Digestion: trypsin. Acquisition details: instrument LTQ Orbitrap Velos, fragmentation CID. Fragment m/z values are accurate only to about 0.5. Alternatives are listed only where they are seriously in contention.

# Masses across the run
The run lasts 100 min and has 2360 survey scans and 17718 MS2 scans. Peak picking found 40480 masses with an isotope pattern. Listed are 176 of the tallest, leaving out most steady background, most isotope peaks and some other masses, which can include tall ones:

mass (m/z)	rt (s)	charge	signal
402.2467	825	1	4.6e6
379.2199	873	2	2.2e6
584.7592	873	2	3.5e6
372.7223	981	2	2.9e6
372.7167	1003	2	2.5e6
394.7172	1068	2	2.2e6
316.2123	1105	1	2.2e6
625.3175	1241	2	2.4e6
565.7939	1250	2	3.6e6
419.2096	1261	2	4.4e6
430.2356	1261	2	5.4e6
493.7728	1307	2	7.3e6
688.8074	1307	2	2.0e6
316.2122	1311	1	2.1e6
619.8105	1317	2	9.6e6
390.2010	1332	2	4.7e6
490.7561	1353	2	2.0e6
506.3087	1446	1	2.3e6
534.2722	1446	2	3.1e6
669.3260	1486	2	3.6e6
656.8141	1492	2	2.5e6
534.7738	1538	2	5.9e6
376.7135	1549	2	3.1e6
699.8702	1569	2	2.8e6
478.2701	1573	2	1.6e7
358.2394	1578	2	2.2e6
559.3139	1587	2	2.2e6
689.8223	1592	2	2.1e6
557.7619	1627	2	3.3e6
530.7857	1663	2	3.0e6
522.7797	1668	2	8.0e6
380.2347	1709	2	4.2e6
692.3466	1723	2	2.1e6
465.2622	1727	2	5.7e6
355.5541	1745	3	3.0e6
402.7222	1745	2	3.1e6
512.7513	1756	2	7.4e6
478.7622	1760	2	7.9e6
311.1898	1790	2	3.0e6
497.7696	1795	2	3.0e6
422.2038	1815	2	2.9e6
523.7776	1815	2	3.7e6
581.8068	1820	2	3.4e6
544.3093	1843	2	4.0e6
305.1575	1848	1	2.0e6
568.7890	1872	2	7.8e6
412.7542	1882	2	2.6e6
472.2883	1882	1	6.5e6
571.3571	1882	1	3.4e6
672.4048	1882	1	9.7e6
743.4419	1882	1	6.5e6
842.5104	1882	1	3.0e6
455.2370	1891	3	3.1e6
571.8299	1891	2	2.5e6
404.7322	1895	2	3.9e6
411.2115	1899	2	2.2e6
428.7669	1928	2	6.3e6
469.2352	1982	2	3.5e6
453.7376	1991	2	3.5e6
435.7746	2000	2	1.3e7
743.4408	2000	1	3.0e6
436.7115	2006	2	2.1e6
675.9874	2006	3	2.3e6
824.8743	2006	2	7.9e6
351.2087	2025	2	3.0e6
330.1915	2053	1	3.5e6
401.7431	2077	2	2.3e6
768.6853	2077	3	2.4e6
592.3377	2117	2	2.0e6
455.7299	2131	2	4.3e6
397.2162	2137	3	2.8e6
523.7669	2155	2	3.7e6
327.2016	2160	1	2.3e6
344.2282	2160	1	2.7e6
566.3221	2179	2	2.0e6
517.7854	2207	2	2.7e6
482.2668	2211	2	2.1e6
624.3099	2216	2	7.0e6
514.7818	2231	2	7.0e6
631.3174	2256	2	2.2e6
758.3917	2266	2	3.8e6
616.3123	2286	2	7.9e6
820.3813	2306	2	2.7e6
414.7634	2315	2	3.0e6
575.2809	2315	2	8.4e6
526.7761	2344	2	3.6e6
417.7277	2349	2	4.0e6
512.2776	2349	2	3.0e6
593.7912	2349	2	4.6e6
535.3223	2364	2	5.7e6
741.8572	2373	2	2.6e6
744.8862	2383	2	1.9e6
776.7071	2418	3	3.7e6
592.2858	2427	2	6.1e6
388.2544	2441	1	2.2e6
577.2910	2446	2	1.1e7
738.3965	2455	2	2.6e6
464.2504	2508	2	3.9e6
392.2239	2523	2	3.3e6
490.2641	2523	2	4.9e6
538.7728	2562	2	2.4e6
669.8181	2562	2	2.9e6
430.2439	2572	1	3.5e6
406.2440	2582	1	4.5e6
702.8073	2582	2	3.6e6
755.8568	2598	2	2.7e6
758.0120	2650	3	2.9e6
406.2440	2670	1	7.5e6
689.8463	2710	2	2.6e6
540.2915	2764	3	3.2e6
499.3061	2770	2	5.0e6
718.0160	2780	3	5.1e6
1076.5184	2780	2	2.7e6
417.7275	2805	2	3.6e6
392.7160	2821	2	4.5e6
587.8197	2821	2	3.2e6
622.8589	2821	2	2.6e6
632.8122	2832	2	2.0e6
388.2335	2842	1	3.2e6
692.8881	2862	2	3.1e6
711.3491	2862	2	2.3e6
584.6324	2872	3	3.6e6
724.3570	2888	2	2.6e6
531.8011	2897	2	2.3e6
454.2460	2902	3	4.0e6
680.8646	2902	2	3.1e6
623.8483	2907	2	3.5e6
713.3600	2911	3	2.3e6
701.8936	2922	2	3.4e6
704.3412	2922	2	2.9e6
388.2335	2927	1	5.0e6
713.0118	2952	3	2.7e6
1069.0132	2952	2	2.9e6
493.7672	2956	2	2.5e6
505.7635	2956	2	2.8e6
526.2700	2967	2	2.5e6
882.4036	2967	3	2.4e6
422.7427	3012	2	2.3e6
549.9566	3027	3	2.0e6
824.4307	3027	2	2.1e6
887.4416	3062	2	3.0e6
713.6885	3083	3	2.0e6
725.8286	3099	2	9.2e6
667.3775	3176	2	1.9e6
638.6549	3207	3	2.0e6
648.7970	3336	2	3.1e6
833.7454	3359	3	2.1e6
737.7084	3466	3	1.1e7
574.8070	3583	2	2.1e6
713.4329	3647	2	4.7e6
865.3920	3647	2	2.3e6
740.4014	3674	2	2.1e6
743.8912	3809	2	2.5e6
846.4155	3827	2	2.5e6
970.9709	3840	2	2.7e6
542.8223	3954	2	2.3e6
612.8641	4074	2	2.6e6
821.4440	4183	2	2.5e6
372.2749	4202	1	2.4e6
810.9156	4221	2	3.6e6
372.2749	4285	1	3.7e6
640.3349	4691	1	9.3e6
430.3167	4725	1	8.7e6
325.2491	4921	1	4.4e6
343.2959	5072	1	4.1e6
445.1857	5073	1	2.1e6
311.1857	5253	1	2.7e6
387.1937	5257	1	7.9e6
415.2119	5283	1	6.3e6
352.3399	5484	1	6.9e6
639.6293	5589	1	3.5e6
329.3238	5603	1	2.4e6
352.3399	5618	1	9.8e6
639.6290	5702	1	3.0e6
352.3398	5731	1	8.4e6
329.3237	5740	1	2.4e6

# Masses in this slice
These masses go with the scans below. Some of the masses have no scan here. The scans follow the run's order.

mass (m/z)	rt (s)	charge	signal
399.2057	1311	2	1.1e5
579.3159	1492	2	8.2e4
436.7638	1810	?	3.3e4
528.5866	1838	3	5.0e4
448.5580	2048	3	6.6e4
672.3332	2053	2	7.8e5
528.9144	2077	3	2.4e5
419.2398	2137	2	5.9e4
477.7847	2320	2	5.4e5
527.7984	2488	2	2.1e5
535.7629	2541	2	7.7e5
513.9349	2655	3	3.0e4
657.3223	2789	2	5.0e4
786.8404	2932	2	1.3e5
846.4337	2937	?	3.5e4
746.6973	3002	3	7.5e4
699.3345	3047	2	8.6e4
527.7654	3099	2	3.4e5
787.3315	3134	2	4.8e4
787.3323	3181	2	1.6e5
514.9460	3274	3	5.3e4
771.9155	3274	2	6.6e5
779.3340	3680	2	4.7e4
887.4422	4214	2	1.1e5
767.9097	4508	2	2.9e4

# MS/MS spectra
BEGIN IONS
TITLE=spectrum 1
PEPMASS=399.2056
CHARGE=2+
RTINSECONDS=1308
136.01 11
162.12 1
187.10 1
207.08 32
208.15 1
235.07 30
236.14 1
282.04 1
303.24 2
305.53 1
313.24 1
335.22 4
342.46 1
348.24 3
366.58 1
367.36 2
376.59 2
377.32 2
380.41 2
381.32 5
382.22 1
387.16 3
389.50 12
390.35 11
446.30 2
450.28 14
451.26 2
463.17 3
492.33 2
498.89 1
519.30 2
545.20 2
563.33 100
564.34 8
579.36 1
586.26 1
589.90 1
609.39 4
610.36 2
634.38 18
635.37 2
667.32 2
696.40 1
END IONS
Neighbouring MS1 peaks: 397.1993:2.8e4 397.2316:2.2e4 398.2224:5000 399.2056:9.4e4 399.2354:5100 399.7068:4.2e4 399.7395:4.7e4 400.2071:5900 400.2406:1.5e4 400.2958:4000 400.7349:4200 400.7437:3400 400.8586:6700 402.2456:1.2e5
Suggested sequence: YAIDSTK - confident
Peak annotations: 207.08 a2; 235.07 b2; 335.22 y3; 348.24 b3; 450.28 y4; 451.26 y4 iso1; 463.17 b4; 563.33 y5; 564.34 y5 iso1; 634.38 y6; 635.37 y6 iso1

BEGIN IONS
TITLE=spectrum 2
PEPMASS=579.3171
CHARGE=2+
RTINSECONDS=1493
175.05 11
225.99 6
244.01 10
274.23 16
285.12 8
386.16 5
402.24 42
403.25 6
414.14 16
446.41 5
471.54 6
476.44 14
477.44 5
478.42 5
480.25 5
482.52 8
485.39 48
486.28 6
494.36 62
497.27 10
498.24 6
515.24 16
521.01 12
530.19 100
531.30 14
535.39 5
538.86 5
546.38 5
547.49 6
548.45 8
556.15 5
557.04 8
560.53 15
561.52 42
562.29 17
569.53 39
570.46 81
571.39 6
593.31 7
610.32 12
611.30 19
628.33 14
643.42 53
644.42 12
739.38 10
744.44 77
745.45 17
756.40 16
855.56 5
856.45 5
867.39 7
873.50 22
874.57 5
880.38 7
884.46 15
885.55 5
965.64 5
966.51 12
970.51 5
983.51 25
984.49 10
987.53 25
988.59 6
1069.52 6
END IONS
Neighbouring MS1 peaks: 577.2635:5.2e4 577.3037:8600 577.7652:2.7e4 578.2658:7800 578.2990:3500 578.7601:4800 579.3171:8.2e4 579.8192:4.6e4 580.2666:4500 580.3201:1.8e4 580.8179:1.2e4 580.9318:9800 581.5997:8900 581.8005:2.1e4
Suggested sequence: VANETLQQVR - confident
Peak annotations: 175.05 y1; 274.23 y2; 285.12 b3; 386.16 a4; 402.24 y3; 403.25 y3 iso1; 414.14 b4; 485.39 y8-H2O++; 494.36 y8++; 497.27 b5-H2O; 515.24 b5; 521.01 y9-H2O++; 530.19 y4; 531.30 y4 iso1; 570.46 precursor-H2O++; 610.32 b6-H2O; 611.30 b6-NH3; 628.33 b6; 643.42 y5; 644.42 y5 iso1; 739.38 b7-NH3; 744.44 y6; 745.45 y6 iso1; 756.40 b7; 855.56 y7-H2O; 867.39 b8-NH3; 873.50 y7; 874.57 y7 iso1; 884.46 b8; 885.55 b8 iso1; 965.64 b9-H2O; 966.51 b9-NH3; 970.51 y8-NH3; 983.51 b9; 984.49 b9 iso1; 987.53 y8; 988.59 y8 iso1

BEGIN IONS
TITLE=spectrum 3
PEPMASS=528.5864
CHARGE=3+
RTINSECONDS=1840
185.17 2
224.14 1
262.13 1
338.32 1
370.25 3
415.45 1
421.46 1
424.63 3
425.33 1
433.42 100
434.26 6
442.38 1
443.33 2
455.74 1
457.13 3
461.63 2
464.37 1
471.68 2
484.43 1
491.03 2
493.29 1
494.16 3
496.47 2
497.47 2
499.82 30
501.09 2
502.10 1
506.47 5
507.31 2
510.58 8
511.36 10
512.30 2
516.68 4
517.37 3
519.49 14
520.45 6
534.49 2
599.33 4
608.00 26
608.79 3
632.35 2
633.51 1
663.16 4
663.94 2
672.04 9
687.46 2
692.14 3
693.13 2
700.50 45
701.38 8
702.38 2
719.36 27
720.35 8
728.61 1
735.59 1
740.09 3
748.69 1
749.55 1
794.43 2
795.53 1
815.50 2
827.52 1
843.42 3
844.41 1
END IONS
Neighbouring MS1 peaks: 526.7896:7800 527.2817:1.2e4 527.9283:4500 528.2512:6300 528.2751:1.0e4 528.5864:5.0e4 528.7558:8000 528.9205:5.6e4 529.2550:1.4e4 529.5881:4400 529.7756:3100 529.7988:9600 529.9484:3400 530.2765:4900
Suggested sequence: SPGQFSDYRVENGK - confident
Peak annotations: 370.25 b4; 433.42 y7++; 499.82 y13+++; 517.37 b5; 519.49 b9++; 534.49 y9++; 608.00 y10++; 672.04 y11++; 700.50 y12++; 719.36 b7 or b13++

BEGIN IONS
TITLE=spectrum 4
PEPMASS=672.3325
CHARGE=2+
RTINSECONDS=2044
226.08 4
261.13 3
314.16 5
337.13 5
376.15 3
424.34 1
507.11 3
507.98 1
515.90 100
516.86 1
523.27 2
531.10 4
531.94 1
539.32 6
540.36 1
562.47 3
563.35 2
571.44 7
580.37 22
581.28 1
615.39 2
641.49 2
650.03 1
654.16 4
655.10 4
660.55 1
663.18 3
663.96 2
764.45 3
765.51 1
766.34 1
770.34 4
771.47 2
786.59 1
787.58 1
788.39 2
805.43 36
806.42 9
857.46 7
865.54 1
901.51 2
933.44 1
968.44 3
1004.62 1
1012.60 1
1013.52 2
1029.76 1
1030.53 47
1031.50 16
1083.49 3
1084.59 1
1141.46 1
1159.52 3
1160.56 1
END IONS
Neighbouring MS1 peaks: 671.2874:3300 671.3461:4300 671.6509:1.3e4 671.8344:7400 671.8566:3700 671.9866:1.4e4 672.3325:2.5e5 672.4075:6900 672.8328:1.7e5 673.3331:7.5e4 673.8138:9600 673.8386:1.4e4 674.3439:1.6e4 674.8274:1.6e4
Suggested sequence: ALEPQPQGFDNK - confident
Peak annotations: 261.13 y2; 314.16 b3; 376.15 y3; 515.90 y9++; 523.27 y4; 539.32 b5; 540.36 b5 iso1; 580.37 y5 or y10++; 764.45 b7; 765.51 b7 iso1; 788.39 y7-NH3; 805.43 y7; 806.42 y7 iso1; 968.44 b9; 1030.53 y9; 1031.50 y9 iso1; 1083.49 b10; 1084.59 b10 iso1; 1159.52 y10; 1160.56 y10 iso1

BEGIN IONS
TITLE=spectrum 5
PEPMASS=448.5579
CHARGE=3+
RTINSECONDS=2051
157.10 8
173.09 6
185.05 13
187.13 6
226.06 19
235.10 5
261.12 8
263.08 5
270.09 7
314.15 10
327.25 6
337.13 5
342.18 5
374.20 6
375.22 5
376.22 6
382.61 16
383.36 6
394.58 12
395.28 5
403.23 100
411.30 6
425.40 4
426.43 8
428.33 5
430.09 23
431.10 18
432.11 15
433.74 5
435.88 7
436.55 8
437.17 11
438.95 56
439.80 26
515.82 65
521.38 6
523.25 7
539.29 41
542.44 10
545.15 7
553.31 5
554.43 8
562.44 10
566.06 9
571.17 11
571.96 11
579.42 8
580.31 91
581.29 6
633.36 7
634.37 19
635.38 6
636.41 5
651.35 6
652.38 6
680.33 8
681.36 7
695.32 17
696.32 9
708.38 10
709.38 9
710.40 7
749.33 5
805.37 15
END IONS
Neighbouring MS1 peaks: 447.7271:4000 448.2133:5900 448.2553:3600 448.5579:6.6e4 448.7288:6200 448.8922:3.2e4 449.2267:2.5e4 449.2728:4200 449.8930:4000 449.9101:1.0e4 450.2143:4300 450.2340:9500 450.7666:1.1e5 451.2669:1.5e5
Same neutral mass as scan 4, at another charge and at about the same time. The peaks in common include that scan's b3, b5, y2, y3, y4, y7 and y9++.
Suggested sequence: ALEPQPQGFDNK - confident
Peak annotations: 157.10 a2; 185.05 b2; 261.12 y2; 314.15 b3; 376.22 y3; 382.61 b7++; 403.23 y7++; 515.82 y9++; 523.25 y4; 539.29 b5; 542.44 b10++; 580.31 y5; 581.29 y5 iso1; 708.38 y6; 805.37 y7

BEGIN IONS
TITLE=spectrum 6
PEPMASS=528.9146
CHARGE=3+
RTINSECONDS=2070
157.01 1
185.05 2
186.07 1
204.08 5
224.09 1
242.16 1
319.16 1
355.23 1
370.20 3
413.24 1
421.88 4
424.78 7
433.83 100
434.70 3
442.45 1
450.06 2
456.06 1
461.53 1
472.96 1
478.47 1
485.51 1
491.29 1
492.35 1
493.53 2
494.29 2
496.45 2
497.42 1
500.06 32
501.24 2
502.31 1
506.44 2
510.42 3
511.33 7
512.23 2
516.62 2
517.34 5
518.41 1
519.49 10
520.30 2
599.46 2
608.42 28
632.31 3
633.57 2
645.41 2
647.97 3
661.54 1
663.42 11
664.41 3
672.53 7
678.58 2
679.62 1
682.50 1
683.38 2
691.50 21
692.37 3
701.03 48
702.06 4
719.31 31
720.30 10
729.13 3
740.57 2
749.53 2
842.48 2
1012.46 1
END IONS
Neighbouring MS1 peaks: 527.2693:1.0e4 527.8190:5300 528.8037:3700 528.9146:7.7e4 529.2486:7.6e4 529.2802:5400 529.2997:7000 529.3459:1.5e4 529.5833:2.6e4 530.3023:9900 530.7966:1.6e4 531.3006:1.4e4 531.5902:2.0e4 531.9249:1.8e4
Relative to scan 3, this peptide measures about 0.98 Da heavier. The peaks in common include scan 3's b4, b5, b9++, y7++, y10++, y11++ and y13+++.
Suggested sequence: SPGQFSDYRVEN[Deamidated]GK - confident
Peak annotations: 204.08 y2; 370.20 b4; 424.78 y7-H2O++; 433.83 y7++; 500.06 y13+++; 517.34 b5; 518.41 b5 iso1; 519.49 b9++; 599.46 y10-H2O++; 608.42 y10++; 663.42 y11-H2O++; 672.53 y11++; 691.50 b12++; 701.03 y12++; 719.31 b7; 720.30 b7 iso1; 749.53 y13++

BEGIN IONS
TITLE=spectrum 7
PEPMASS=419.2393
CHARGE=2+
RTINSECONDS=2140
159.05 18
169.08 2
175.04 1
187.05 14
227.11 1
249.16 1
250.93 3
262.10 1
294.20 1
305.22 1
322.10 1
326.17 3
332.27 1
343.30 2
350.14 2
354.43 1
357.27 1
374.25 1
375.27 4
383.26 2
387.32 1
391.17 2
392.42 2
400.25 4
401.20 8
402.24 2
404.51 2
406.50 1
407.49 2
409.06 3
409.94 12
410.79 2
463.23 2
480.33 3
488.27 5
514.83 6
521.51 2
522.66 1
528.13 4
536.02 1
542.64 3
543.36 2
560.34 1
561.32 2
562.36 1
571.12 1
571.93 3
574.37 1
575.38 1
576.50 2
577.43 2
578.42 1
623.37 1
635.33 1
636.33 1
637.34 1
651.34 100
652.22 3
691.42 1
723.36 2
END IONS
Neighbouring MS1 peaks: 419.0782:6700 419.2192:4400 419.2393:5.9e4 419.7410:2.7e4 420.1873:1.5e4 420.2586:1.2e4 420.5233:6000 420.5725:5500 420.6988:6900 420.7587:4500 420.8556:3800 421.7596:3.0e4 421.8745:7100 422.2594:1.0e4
Suggested sequence: SVYIIDK - confident
Peak annotations: 159.05 a2; 187.05 b2; 326.17 y5++; 350.14 b3; 375.27 y3; 409.94 precursor-H2O++; 488.27 y4; 651.34 y5; 652.22 y5 iso1

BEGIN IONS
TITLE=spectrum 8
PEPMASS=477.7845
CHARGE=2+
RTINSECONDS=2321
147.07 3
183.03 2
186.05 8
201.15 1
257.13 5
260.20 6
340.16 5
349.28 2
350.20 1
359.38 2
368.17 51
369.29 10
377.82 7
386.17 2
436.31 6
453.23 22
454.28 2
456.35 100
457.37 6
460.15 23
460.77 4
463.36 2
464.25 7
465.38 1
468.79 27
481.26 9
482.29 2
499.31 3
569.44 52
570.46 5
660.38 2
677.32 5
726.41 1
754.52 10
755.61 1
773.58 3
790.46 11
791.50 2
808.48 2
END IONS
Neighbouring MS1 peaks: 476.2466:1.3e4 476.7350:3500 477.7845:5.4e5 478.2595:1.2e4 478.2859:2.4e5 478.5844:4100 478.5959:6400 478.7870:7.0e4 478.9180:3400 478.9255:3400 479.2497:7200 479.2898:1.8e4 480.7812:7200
Suggested sequence: EAGQIPVLK - confident
Peak annotations: 147.07 y1; 183.03 b2-H2O; 201.15 b2; 260.20 y2; 349.28 y6++; 368.17 b4-H2O; 369.29 b4-H2O iso1; 377.82 y7++; 386.17 b4; 456.35 y4; 457.37 y4 iso1; 468.79 precursor-H2O++; 481.26 b5-H2O; 499.31 b5; 569.44 y5; 570.46 y5 iso1; 677.32 b7-H2O; 754.52 y7; 755.61 y7 iso1; 790.46 b8-H2O

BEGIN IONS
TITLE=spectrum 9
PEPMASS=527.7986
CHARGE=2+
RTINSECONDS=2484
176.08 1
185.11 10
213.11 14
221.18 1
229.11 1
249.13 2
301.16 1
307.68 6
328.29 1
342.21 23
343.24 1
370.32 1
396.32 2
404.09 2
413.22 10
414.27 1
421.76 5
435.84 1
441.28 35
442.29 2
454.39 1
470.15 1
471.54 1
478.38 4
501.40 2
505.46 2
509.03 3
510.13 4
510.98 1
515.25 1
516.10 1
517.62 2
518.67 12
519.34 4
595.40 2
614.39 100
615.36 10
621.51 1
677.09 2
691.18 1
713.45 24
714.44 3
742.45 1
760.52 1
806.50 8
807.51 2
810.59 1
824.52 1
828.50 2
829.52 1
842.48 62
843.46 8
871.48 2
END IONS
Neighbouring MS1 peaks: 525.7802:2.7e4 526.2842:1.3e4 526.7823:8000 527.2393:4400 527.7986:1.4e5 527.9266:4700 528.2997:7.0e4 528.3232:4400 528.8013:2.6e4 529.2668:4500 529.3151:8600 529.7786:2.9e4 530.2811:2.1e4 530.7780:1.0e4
Suggested sequence: VIEVPLNDR - confident
Peak annotations: 185.11 a2; 213.11 b2; 307.68 y5++; 342.21 b3; 421.76 y7++; 441.28 b4; 442.29 b4 iso1; 478.38 y8++; 518.67 precursor-H2O++; 614.39 y5; 615.36 y5 iso1; 713.45 y6; 714.44 y6 iso1; 842.48 y7; 843.46 y7 iso1

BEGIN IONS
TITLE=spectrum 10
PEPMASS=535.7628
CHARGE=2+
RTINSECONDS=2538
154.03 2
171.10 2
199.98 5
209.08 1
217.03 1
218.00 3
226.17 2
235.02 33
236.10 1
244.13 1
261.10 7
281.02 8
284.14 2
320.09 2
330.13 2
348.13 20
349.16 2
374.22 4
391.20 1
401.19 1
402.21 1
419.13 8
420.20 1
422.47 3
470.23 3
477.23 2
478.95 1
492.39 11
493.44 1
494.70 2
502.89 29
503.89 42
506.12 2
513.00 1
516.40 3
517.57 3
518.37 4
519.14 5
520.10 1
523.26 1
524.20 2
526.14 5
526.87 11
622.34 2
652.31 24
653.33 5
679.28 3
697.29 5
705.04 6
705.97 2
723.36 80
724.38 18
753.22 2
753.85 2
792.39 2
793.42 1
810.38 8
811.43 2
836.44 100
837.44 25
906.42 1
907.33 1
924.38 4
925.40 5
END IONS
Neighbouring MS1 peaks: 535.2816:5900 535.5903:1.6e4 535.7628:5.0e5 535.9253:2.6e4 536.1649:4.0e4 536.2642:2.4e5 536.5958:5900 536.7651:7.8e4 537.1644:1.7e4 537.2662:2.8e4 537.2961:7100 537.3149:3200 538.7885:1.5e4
Suggested sequence: SM[Oxidation]IADYLNK - confident
Peak annotations: 218.00 b2-NH3; 235.02 b2; 261.10 y2; 330.13 b3-H2O; 348.13 b3; 374.22 y3; 419.13 b4; 420.20 b4 iso1; 492.39 y8++; 526.87 precursor-H2O++; 652.31 y5; 653.33 y5 iso1; 679.28 b6-H2O; 697.29 b6; 723.36 y6; 724.38 y6 iso1; 792.39 b7-H2O; 793.42 b7-H2O iso1; 810.38 b7; 811.43 b7 iso1; 836.44 y7; 837.44 y7 iso1; 924.38 b8

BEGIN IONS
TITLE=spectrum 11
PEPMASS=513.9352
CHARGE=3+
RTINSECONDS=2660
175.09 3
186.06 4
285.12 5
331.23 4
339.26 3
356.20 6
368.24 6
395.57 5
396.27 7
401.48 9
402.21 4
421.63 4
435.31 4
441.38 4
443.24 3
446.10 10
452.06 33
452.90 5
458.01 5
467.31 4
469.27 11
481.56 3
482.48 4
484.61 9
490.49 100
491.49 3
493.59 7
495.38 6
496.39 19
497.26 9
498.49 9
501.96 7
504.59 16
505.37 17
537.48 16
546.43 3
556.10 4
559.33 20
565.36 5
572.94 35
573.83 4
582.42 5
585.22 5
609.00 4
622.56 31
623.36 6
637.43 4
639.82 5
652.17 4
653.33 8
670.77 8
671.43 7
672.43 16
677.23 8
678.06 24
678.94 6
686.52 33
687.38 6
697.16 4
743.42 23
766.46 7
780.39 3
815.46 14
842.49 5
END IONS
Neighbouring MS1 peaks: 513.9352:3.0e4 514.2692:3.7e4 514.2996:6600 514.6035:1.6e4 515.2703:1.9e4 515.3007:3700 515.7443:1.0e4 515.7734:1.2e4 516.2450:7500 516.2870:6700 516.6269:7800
Suggested sequence: APQVAGIIHSDFER - fairly confident
Peak annotations: 175.09 y1; 396.27 b4; 452.06 y7++; 467.31 b5; 490.49 y13+++; 537.48 y9++; 572.94 y10++; 622.56 y11++; 637.43 b7; 653.33 y5; 686.52 y12++

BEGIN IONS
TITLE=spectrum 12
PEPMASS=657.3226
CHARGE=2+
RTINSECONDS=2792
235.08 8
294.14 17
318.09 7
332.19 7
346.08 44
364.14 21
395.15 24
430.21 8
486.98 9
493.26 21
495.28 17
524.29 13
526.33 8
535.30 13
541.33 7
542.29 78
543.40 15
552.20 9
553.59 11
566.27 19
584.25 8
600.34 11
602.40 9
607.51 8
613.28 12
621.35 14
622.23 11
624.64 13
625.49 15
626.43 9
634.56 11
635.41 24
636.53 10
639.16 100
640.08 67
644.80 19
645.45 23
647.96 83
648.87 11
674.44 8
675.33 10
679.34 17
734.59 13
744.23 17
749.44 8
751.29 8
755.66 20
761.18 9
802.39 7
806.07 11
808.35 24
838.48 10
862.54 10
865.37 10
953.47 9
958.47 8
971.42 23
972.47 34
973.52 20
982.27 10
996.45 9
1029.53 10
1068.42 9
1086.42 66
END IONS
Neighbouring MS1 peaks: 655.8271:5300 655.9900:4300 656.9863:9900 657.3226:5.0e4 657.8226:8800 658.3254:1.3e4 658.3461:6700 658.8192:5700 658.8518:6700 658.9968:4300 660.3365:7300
Suggested sequence: NLDYEIAYGQK - confident
Peak annotations: 332.19 y3; 495.28 y4; 566.27 y5; 600.34 y10++; 647.96 precursor-H2O++; 679.34 y6; 802.39 b7-NH3; 808.35 y7; 953.47 y8-H2O; 971.42 y8; 982.27 b8; 1068.42 y9-H2O; 1086.42 y9

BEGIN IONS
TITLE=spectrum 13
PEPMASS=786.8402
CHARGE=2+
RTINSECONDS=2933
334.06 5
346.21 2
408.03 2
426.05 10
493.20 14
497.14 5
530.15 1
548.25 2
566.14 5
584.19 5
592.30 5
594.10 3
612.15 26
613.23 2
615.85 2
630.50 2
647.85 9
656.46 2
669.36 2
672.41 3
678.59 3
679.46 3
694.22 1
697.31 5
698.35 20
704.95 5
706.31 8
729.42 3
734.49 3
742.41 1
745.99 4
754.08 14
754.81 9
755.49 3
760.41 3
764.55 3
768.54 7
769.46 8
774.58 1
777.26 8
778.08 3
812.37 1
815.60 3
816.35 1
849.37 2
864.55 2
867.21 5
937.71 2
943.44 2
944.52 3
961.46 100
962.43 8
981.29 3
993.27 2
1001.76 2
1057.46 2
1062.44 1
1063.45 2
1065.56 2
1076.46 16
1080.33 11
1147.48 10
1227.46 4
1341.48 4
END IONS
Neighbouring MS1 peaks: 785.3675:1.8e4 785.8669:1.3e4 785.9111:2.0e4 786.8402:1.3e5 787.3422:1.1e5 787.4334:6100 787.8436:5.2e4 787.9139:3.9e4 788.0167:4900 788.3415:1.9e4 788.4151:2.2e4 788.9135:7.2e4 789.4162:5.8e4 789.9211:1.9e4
Suggested sequence: DYM[Oxidation]ADPSANVFNGR - confident
Peak annotations: 346.21 y3; 408.03 b3-H2O; 426.05 b3; 493.20 y4; 497.14 b4; 584.19 a5; 592.30 y5; 594.10 b5-H2O; 612.15 b5; 613.23 b5 iso1; 647.85 y12++; 706.31 y6; 729.42 y13++; 760.41 y7-NH3; 777.26 y7; 778.08 y7 iso1; 867.21 b8; 943.44 y9-H2O; 961.46 y9; 962.43 y9 iso1; 981.29 b9; 1076.46 y10; 1080.33 b10; 1147.48 y11; 1227.46 b11; 1341.48 b12

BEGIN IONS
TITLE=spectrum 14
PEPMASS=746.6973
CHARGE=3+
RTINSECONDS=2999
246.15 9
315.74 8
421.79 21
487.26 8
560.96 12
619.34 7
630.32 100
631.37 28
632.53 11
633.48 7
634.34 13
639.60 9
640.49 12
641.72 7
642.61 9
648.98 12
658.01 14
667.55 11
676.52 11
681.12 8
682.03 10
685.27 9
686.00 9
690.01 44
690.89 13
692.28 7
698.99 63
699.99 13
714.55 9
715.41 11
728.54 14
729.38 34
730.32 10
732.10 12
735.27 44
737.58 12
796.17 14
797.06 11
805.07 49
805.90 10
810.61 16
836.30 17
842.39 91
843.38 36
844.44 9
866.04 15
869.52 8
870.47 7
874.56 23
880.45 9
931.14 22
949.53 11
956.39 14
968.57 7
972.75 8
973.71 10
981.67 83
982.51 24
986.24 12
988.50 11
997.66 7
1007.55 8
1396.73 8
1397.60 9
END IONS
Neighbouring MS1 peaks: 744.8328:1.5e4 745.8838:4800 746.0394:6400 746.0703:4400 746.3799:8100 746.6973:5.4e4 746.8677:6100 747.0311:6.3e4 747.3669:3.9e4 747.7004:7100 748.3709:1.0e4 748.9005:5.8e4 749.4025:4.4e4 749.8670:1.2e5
Suggested sequence: FETLQLHVGQENPDPATDAR - confident
Peak annotations: 246.15 y2; 315.74 y6++; 421.79 y8++; 619.34 b5; 630.32 y6; 631.37 y6 iso1; 676.52 y13-H2O++; 685.27 y13++; 690.01 b12-H2O++; 698.99 b12++; 715.41 b6-NH3; 805.07 b14++; 810.61 y15++; 842.39 y8; 843.38 y8 iso1; 869.52 b7; 874.56 y16++; 931.14 y17++; 956.39 y9; 968.57 b8; 972.75 y18-H2O++; 981.67 y18++; 1007.55 b9-H2O; 1396.73 b12

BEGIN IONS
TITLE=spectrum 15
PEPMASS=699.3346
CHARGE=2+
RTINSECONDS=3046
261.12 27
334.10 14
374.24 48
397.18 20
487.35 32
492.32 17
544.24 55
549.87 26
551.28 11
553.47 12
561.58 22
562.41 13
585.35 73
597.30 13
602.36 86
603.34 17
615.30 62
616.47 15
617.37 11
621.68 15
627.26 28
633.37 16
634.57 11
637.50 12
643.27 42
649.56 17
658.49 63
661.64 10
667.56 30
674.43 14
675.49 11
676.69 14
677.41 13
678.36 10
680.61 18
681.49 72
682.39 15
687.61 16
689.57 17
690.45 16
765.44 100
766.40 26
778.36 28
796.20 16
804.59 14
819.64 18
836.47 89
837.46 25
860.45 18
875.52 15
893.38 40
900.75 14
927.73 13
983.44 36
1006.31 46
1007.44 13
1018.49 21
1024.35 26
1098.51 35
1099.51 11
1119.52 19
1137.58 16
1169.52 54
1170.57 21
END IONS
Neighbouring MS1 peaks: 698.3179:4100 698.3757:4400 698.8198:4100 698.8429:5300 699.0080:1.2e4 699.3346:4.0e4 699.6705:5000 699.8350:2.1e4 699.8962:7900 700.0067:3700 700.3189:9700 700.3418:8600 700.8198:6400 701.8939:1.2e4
Suggested sequence: EVADM[Oxidation]AYDIINK - confident
Peak annotations: 261.12 y2; 374.24 y3; 397.18 b4-H2O; 487.35 y4; 492.32 y8++; 544.24 b5-H2O; 549.87 y9++; 585.35 y10++ or y5-NH3; 602.36 y5; 603.34 y5 iso1; 633.37 b6; 765.44 y6; 766.40 y6 iso1; 778.36 b7-H2O; 796.20 b7; 836.47 y7; 837.46 y7 iso1; 893.38 b8-H2O; 983.44 y8; 1024.35 b9; 1098.51 y9; 1099.51 y9 iso1; 1119.52 b10-H2O; 1137.58 b10; 1169.52 y10; 1170.57 y10 iso1

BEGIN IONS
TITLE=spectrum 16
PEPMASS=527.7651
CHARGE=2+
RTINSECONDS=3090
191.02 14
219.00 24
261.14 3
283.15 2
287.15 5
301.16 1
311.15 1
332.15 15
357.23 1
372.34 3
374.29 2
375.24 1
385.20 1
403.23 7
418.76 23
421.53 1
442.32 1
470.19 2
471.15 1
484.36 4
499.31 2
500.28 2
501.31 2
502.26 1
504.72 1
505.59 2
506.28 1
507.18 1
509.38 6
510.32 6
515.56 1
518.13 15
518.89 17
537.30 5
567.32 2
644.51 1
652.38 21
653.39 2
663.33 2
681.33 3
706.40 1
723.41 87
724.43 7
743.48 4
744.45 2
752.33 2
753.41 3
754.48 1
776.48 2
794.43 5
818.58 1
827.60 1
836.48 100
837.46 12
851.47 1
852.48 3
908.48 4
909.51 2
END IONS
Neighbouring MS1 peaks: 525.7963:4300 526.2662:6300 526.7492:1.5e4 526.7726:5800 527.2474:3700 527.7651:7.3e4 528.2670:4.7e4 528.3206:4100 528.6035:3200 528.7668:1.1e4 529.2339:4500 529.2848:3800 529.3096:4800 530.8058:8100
Compared with scan 10, this peptide measures about 16.00 Da lighter. Recurring here: that scan's y2, y3, y5, y6 and y7. Moved by the same mass: scan 10's b2 to 219.00, b3 to 332.15, b4 to 403.23, b6 to 681.33, b7 to 794.43.
Suggested sequence: SMIADYLNK - confident
Peak annotations: 191.02 a2; 219.00 b2; 261.14 y2; 332.15 b3; 374.29 y3; 403.23 b4; 418.76 y7++; 484.36 y8++; 518.13 b5; 518.89 precursor-H2O++; 537.30 y4; 652.38 y5; 681.33 b6; 723.41 y6; 724.43 y6 iso1; 794.43 b7; 836.48 y7; 837.46 y7 iso1; 908.48 b8; 909.51 b8 iso1

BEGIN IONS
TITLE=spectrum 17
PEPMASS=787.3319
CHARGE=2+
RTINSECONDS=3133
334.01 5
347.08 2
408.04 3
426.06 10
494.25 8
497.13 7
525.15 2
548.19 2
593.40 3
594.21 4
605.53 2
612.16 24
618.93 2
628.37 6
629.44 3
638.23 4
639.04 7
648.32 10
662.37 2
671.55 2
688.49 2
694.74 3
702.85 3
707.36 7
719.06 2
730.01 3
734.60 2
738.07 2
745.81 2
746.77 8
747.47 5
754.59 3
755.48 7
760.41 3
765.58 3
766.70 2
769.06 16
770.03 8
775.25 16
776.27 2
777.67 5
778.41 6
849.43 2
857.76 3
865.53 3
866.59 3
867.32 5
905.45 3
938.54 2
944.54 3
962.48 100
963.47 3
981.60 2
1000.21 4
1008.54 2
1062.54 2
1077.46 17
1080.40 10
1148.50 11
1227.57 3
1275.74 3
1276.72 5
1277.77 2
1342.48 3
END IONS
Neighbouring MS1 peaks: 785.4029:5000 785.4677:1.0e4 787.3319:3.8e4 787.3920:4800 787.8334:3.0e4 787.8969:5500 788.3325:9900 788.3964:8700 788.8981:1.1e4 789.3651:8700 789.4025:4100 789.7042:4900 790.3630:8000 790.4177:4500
Against scan 13, the neutral mass is about 0.98 Da heavier. Recurring here: that scan's b3, b4, b5, b8, b10, b11 and y12++.
Suggested sequence: DYM[Oxidation]ADPSANVFN[Deamidated]GR - confident
Peak annotations: 347.08 y3; 408.04 b3-H2O; 426.06 b3; 494.25 y4; 497.13 b4; 593.40 y5; 594.21 b5-H2O; 612.16 b5; 648.32 y12++; 707.36 y6; 865.53 y8; 867.32 b8; 962.48 y9; 1077.46 y10; 1080.40 b10; 1148.50 y11; 1227.57 b11; 1342.48 b12

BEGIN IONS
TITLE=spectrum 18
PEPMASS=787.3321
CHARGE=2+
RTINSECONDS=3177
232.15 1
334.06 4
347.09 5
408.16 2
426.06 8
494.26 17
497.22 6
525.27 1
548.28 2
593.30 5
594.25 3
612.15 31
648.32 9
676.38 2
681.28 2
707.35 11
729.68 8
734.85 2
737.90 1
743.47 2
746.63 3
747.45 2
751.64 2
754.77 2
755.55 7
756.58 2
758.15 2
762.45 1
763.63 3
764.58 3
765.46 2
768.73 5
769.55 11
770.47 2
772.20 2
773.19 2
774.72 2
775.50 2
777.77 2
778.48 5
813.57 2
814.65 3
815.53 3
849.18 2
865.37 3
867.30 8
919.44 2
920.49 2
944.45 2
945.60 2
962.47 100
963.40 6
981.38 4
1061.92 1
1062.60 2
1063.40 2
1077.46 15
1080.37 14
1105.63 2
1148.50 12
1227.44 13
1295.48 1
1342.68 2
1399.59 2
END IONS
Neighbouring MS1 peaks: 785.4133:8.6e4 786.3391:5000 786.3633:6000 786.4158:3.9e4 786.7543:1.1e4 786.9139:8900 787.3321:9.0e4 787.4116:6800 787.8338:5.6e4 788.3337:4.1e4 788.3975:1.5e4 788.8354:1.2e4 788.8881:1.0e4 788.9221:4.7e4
Same precursor as scan 17. The peaks in common include scan 17's y4, y5, y6, y8, y9, y10, y11 and y12++.
Suggested sequence: DYM[Oxidation]ADPSANVFN[Deamidated]GR - confident
Peak annotations: 232.15 y2; 347.09 y3; 408.16 b3-H2O; 426.06 b3; 494.26 y4; 497.22 b4; 593.30 y5; 612.15 b5; 648.32 y12++; 707.35 y6; 729.68 y13++; 849.18 b8-H2O; 865.37 y8; 867.30 b8; 944.45 y9-H2O; 962.47 y9; 981.38 b9; 1077.46 y10; 1080.37 b10; 1148.50 y11; 1227.44 b11

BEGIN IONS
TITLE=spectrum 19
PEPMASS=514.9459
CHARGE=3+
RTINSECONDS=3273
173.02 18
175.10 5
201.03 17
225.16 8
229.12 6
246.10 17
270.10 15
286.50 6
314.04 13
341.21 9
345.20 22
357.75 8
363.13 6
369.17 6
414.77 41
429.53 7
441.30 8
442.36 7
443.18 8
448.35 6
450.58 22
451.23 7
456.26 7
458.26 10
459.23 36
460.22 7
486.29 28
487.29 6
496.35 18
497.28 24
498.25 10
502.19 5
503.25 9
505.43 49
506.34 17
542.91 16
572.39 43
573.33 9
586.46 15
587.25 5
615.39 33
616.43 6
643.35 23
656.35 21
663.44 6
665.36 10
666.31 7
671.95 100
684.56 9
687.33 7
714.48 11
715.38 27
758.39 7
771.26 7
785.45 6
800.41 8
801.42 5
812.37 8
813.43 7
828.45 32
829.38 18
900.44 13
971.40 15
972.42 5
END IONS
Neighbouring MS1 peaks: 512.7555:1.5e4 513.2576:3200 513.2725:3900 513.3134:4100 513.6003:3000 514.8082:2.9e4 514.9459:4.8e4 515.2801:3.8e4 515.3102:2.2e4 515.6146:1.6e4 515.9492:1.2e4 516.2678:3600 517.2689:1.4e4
Suggested sequence: SIIGGGDSAAAAINLGR - confident
Peak annotations: 173.02 a2 or y3++; 175.10 y1; 201.03 b2; 314.04 b3; 345.20 y3; 357.75 y7++; 441.30 y4-H2O; 450.58 b11++; 459.23 y4; 460.22 y4 iso1; 486.29 b12++; 542.91 b13++; 572.39 y5; 573.33 y5 iso1; 615.39 y14++; 643.35 y6; 656.35 b15++; 671.95 y15++; 687.33 b8; 714.48 y7; 758.39 b9; 785.45 y8; 900.44 b11; 971.40 b12; 972.42 b12 iso1

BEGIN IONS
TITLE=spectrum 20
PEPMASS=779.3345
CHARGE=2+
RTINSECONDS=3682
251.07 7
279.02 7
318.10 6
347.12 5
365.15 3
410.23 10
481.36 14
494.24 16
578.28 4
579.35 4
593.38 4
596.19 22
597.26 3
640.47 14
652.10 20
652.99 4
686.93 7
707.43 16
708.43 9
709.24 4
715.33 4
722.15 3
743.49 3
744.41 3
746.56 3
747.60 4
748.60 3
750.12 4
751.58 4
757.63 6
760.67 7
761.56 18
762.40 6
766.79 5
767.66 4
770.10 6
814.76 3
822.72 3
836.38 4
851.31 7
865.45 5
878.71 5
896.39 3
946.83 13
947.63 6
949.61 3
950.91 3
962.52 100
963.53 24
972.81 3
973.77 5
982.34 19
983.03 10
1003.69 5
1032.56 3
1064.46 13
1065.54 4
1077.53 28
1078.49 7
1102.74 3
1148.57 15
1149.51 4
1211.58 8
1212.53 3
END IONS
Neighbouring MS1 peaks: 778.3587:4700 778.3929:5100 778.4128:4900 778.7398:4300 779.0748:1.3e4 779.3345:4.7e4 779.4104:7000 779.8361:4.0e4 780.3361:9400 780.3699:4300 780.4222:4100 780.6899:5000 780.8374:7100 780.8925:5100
Compared with scan 17, this peptide measures about 15.99 Da lighter. Recurring here: scan 17's y3, y4, y5, y6, y8, y9, y10 and y11. Moved by the same mass: that scan's b3 to 410.23, b4 to 481.36, b5 to 596.19, b8 to 851.31, b10 to 1064.46.
Suggested sequence: DYMADPSANVFN[Deamidated]GR - fairly confident
Peak annotations: 251.07 a2; 279.02 b2; 347.12 y3; 410.23 b3; 481.36 b4; 494.24 y4; 578.28 b5-H2O; 593.38 y5; 596.19 b5; 597.26 b5 iso1; 640.47 y12++; 707.43 y6; 708.43 y6 iso1; 851.31 b8; 865.45 y8; 962.52 y9; 963.53 y9 iso1; 1064.46 b10; 1065.54 b10 iso1; 1077.53 y10; 1078.49 y10 iso1; 1148.57 y11; 1149.51 y11 iso1; 1211.58 b11; 1212.53 b11 iso1

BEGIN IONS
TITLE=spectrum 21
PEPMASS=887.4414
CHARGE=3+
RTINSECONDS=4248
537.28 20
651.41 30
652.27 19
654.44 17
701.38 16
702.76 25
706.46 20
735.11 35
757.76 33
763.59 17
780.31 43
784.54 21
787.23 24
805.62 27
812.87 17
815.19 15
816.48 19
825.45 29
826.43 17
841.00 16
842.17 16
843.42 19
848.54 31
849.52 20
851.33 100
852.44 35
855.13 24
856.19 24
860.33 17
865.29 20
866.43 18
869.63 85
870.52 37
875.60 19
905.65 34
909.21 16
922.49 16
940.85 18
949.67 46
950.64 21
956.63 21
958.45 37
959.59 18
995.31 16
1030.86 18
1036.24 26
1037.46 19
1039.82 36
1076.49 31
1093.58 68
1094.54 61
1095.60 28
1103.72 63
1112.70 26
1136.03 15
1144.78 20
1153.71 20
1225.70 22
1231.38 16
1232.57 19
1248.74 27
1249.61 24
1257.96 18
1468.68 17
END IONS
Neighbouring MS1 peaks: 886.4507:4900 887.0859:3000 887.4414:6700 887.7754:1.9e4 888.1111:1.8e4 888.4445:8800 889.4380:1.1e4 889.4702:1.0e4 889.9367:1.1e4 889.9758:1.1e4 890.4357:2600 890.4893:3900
Suggested sequence: no peptide assigned

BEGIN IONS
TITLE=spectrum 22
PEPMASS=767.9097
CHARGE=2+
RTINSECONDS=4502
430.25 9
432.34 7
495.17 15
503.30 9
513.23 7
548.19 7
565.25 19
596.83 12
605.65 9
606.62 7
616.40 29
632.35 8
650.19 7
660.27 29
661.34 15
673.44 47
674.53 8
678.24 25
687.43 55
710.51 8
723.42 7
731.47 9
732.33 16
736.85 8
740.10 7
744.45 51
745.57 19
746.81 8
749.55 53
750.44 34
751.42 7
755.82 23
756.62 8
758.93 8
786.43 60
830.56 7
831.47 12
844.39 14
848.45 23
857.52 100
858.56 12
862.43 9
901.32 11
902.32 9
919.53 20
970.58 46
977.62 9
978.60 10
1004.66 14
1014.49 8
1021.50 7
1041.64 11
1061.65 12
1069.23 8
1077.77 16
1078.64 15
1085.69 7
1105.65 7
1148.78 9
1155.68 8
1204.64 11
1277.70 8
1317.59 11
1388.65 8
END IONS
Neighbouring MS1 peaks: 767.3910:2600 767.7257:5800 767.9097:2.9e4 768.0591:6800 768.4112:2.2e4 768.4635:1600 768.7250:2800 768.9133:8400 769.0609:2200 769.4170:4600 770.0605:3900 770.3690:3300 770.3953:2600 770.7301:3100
Suggested sequence: DYTNALAVADAVIAK - confident
Peak annotations: 430.25 y4; 548.19 b5-NH3; 565.25 b5; 616.40 y6; 650.19 a6; 660.27 b6-H2O; 678.24 b6; 687.43 y7; 710.51 y14++; 732.33 b7-NH3; 749.55 b7; 758.93 precursor-H2O++; 786.43 y8; 830.56 b8-H2O; 831.47 b8-NH3; 848.45 b8; 857.52 y9; 858.56 y9 iso1; 919.53 b9; 970.58 y10; 1041.64 y11; 1105.65 b11; 1155.68 y12; 1204.64 b12; 1317.59 b13; 1388.65 b14

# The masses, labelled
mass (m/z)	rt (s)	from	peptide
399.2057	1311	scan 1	YAIDSTK
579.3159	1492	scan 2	VANETLQQVR
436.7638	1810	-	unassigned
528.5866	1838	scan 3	SPGQFSDYRVENGK
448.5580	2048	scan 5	ALEPQPQGFDNK
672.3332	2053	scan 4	ALEPQPQGFDNK
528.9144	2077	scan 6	SPGQFSDYRVEN[Deamidated]GK
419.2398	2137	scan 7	SVYIIDK
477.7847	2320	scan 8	EAGQIPVLK
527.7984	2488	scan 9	VIEVPLNDR
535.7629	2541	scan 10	SM[Oxidation]IADYLNK
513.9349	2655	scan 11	APQVAGIIHSDFER
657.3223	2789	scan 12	NLDYEIAYGQK
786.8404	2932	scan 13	DYM[Oxidation]ADPSANVFNGR
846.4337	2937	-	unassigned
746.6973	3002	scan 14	FETLQLHVGQENPDPATDAR
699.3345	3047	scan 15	EVADM[Oxidation]AYDIINK
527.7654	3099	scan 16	SMIADYLNK
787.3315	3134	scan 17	DYM[Oxidation]ADPSANVFN[Deamidated]GR
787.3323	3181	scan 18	DYM[Oxidation]ADPSANVFN[Deamidated]GR
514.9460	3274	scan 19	SIIGGGDSAAAAINLGR
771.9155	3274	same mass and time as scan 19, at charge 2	SIIGGGDSAAAAINLGR
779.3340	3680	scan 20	DYMADPSANVFN[Deamidated]GR
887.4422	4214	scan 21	unassigned
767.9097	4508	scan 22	DYTNALAVADAVIAK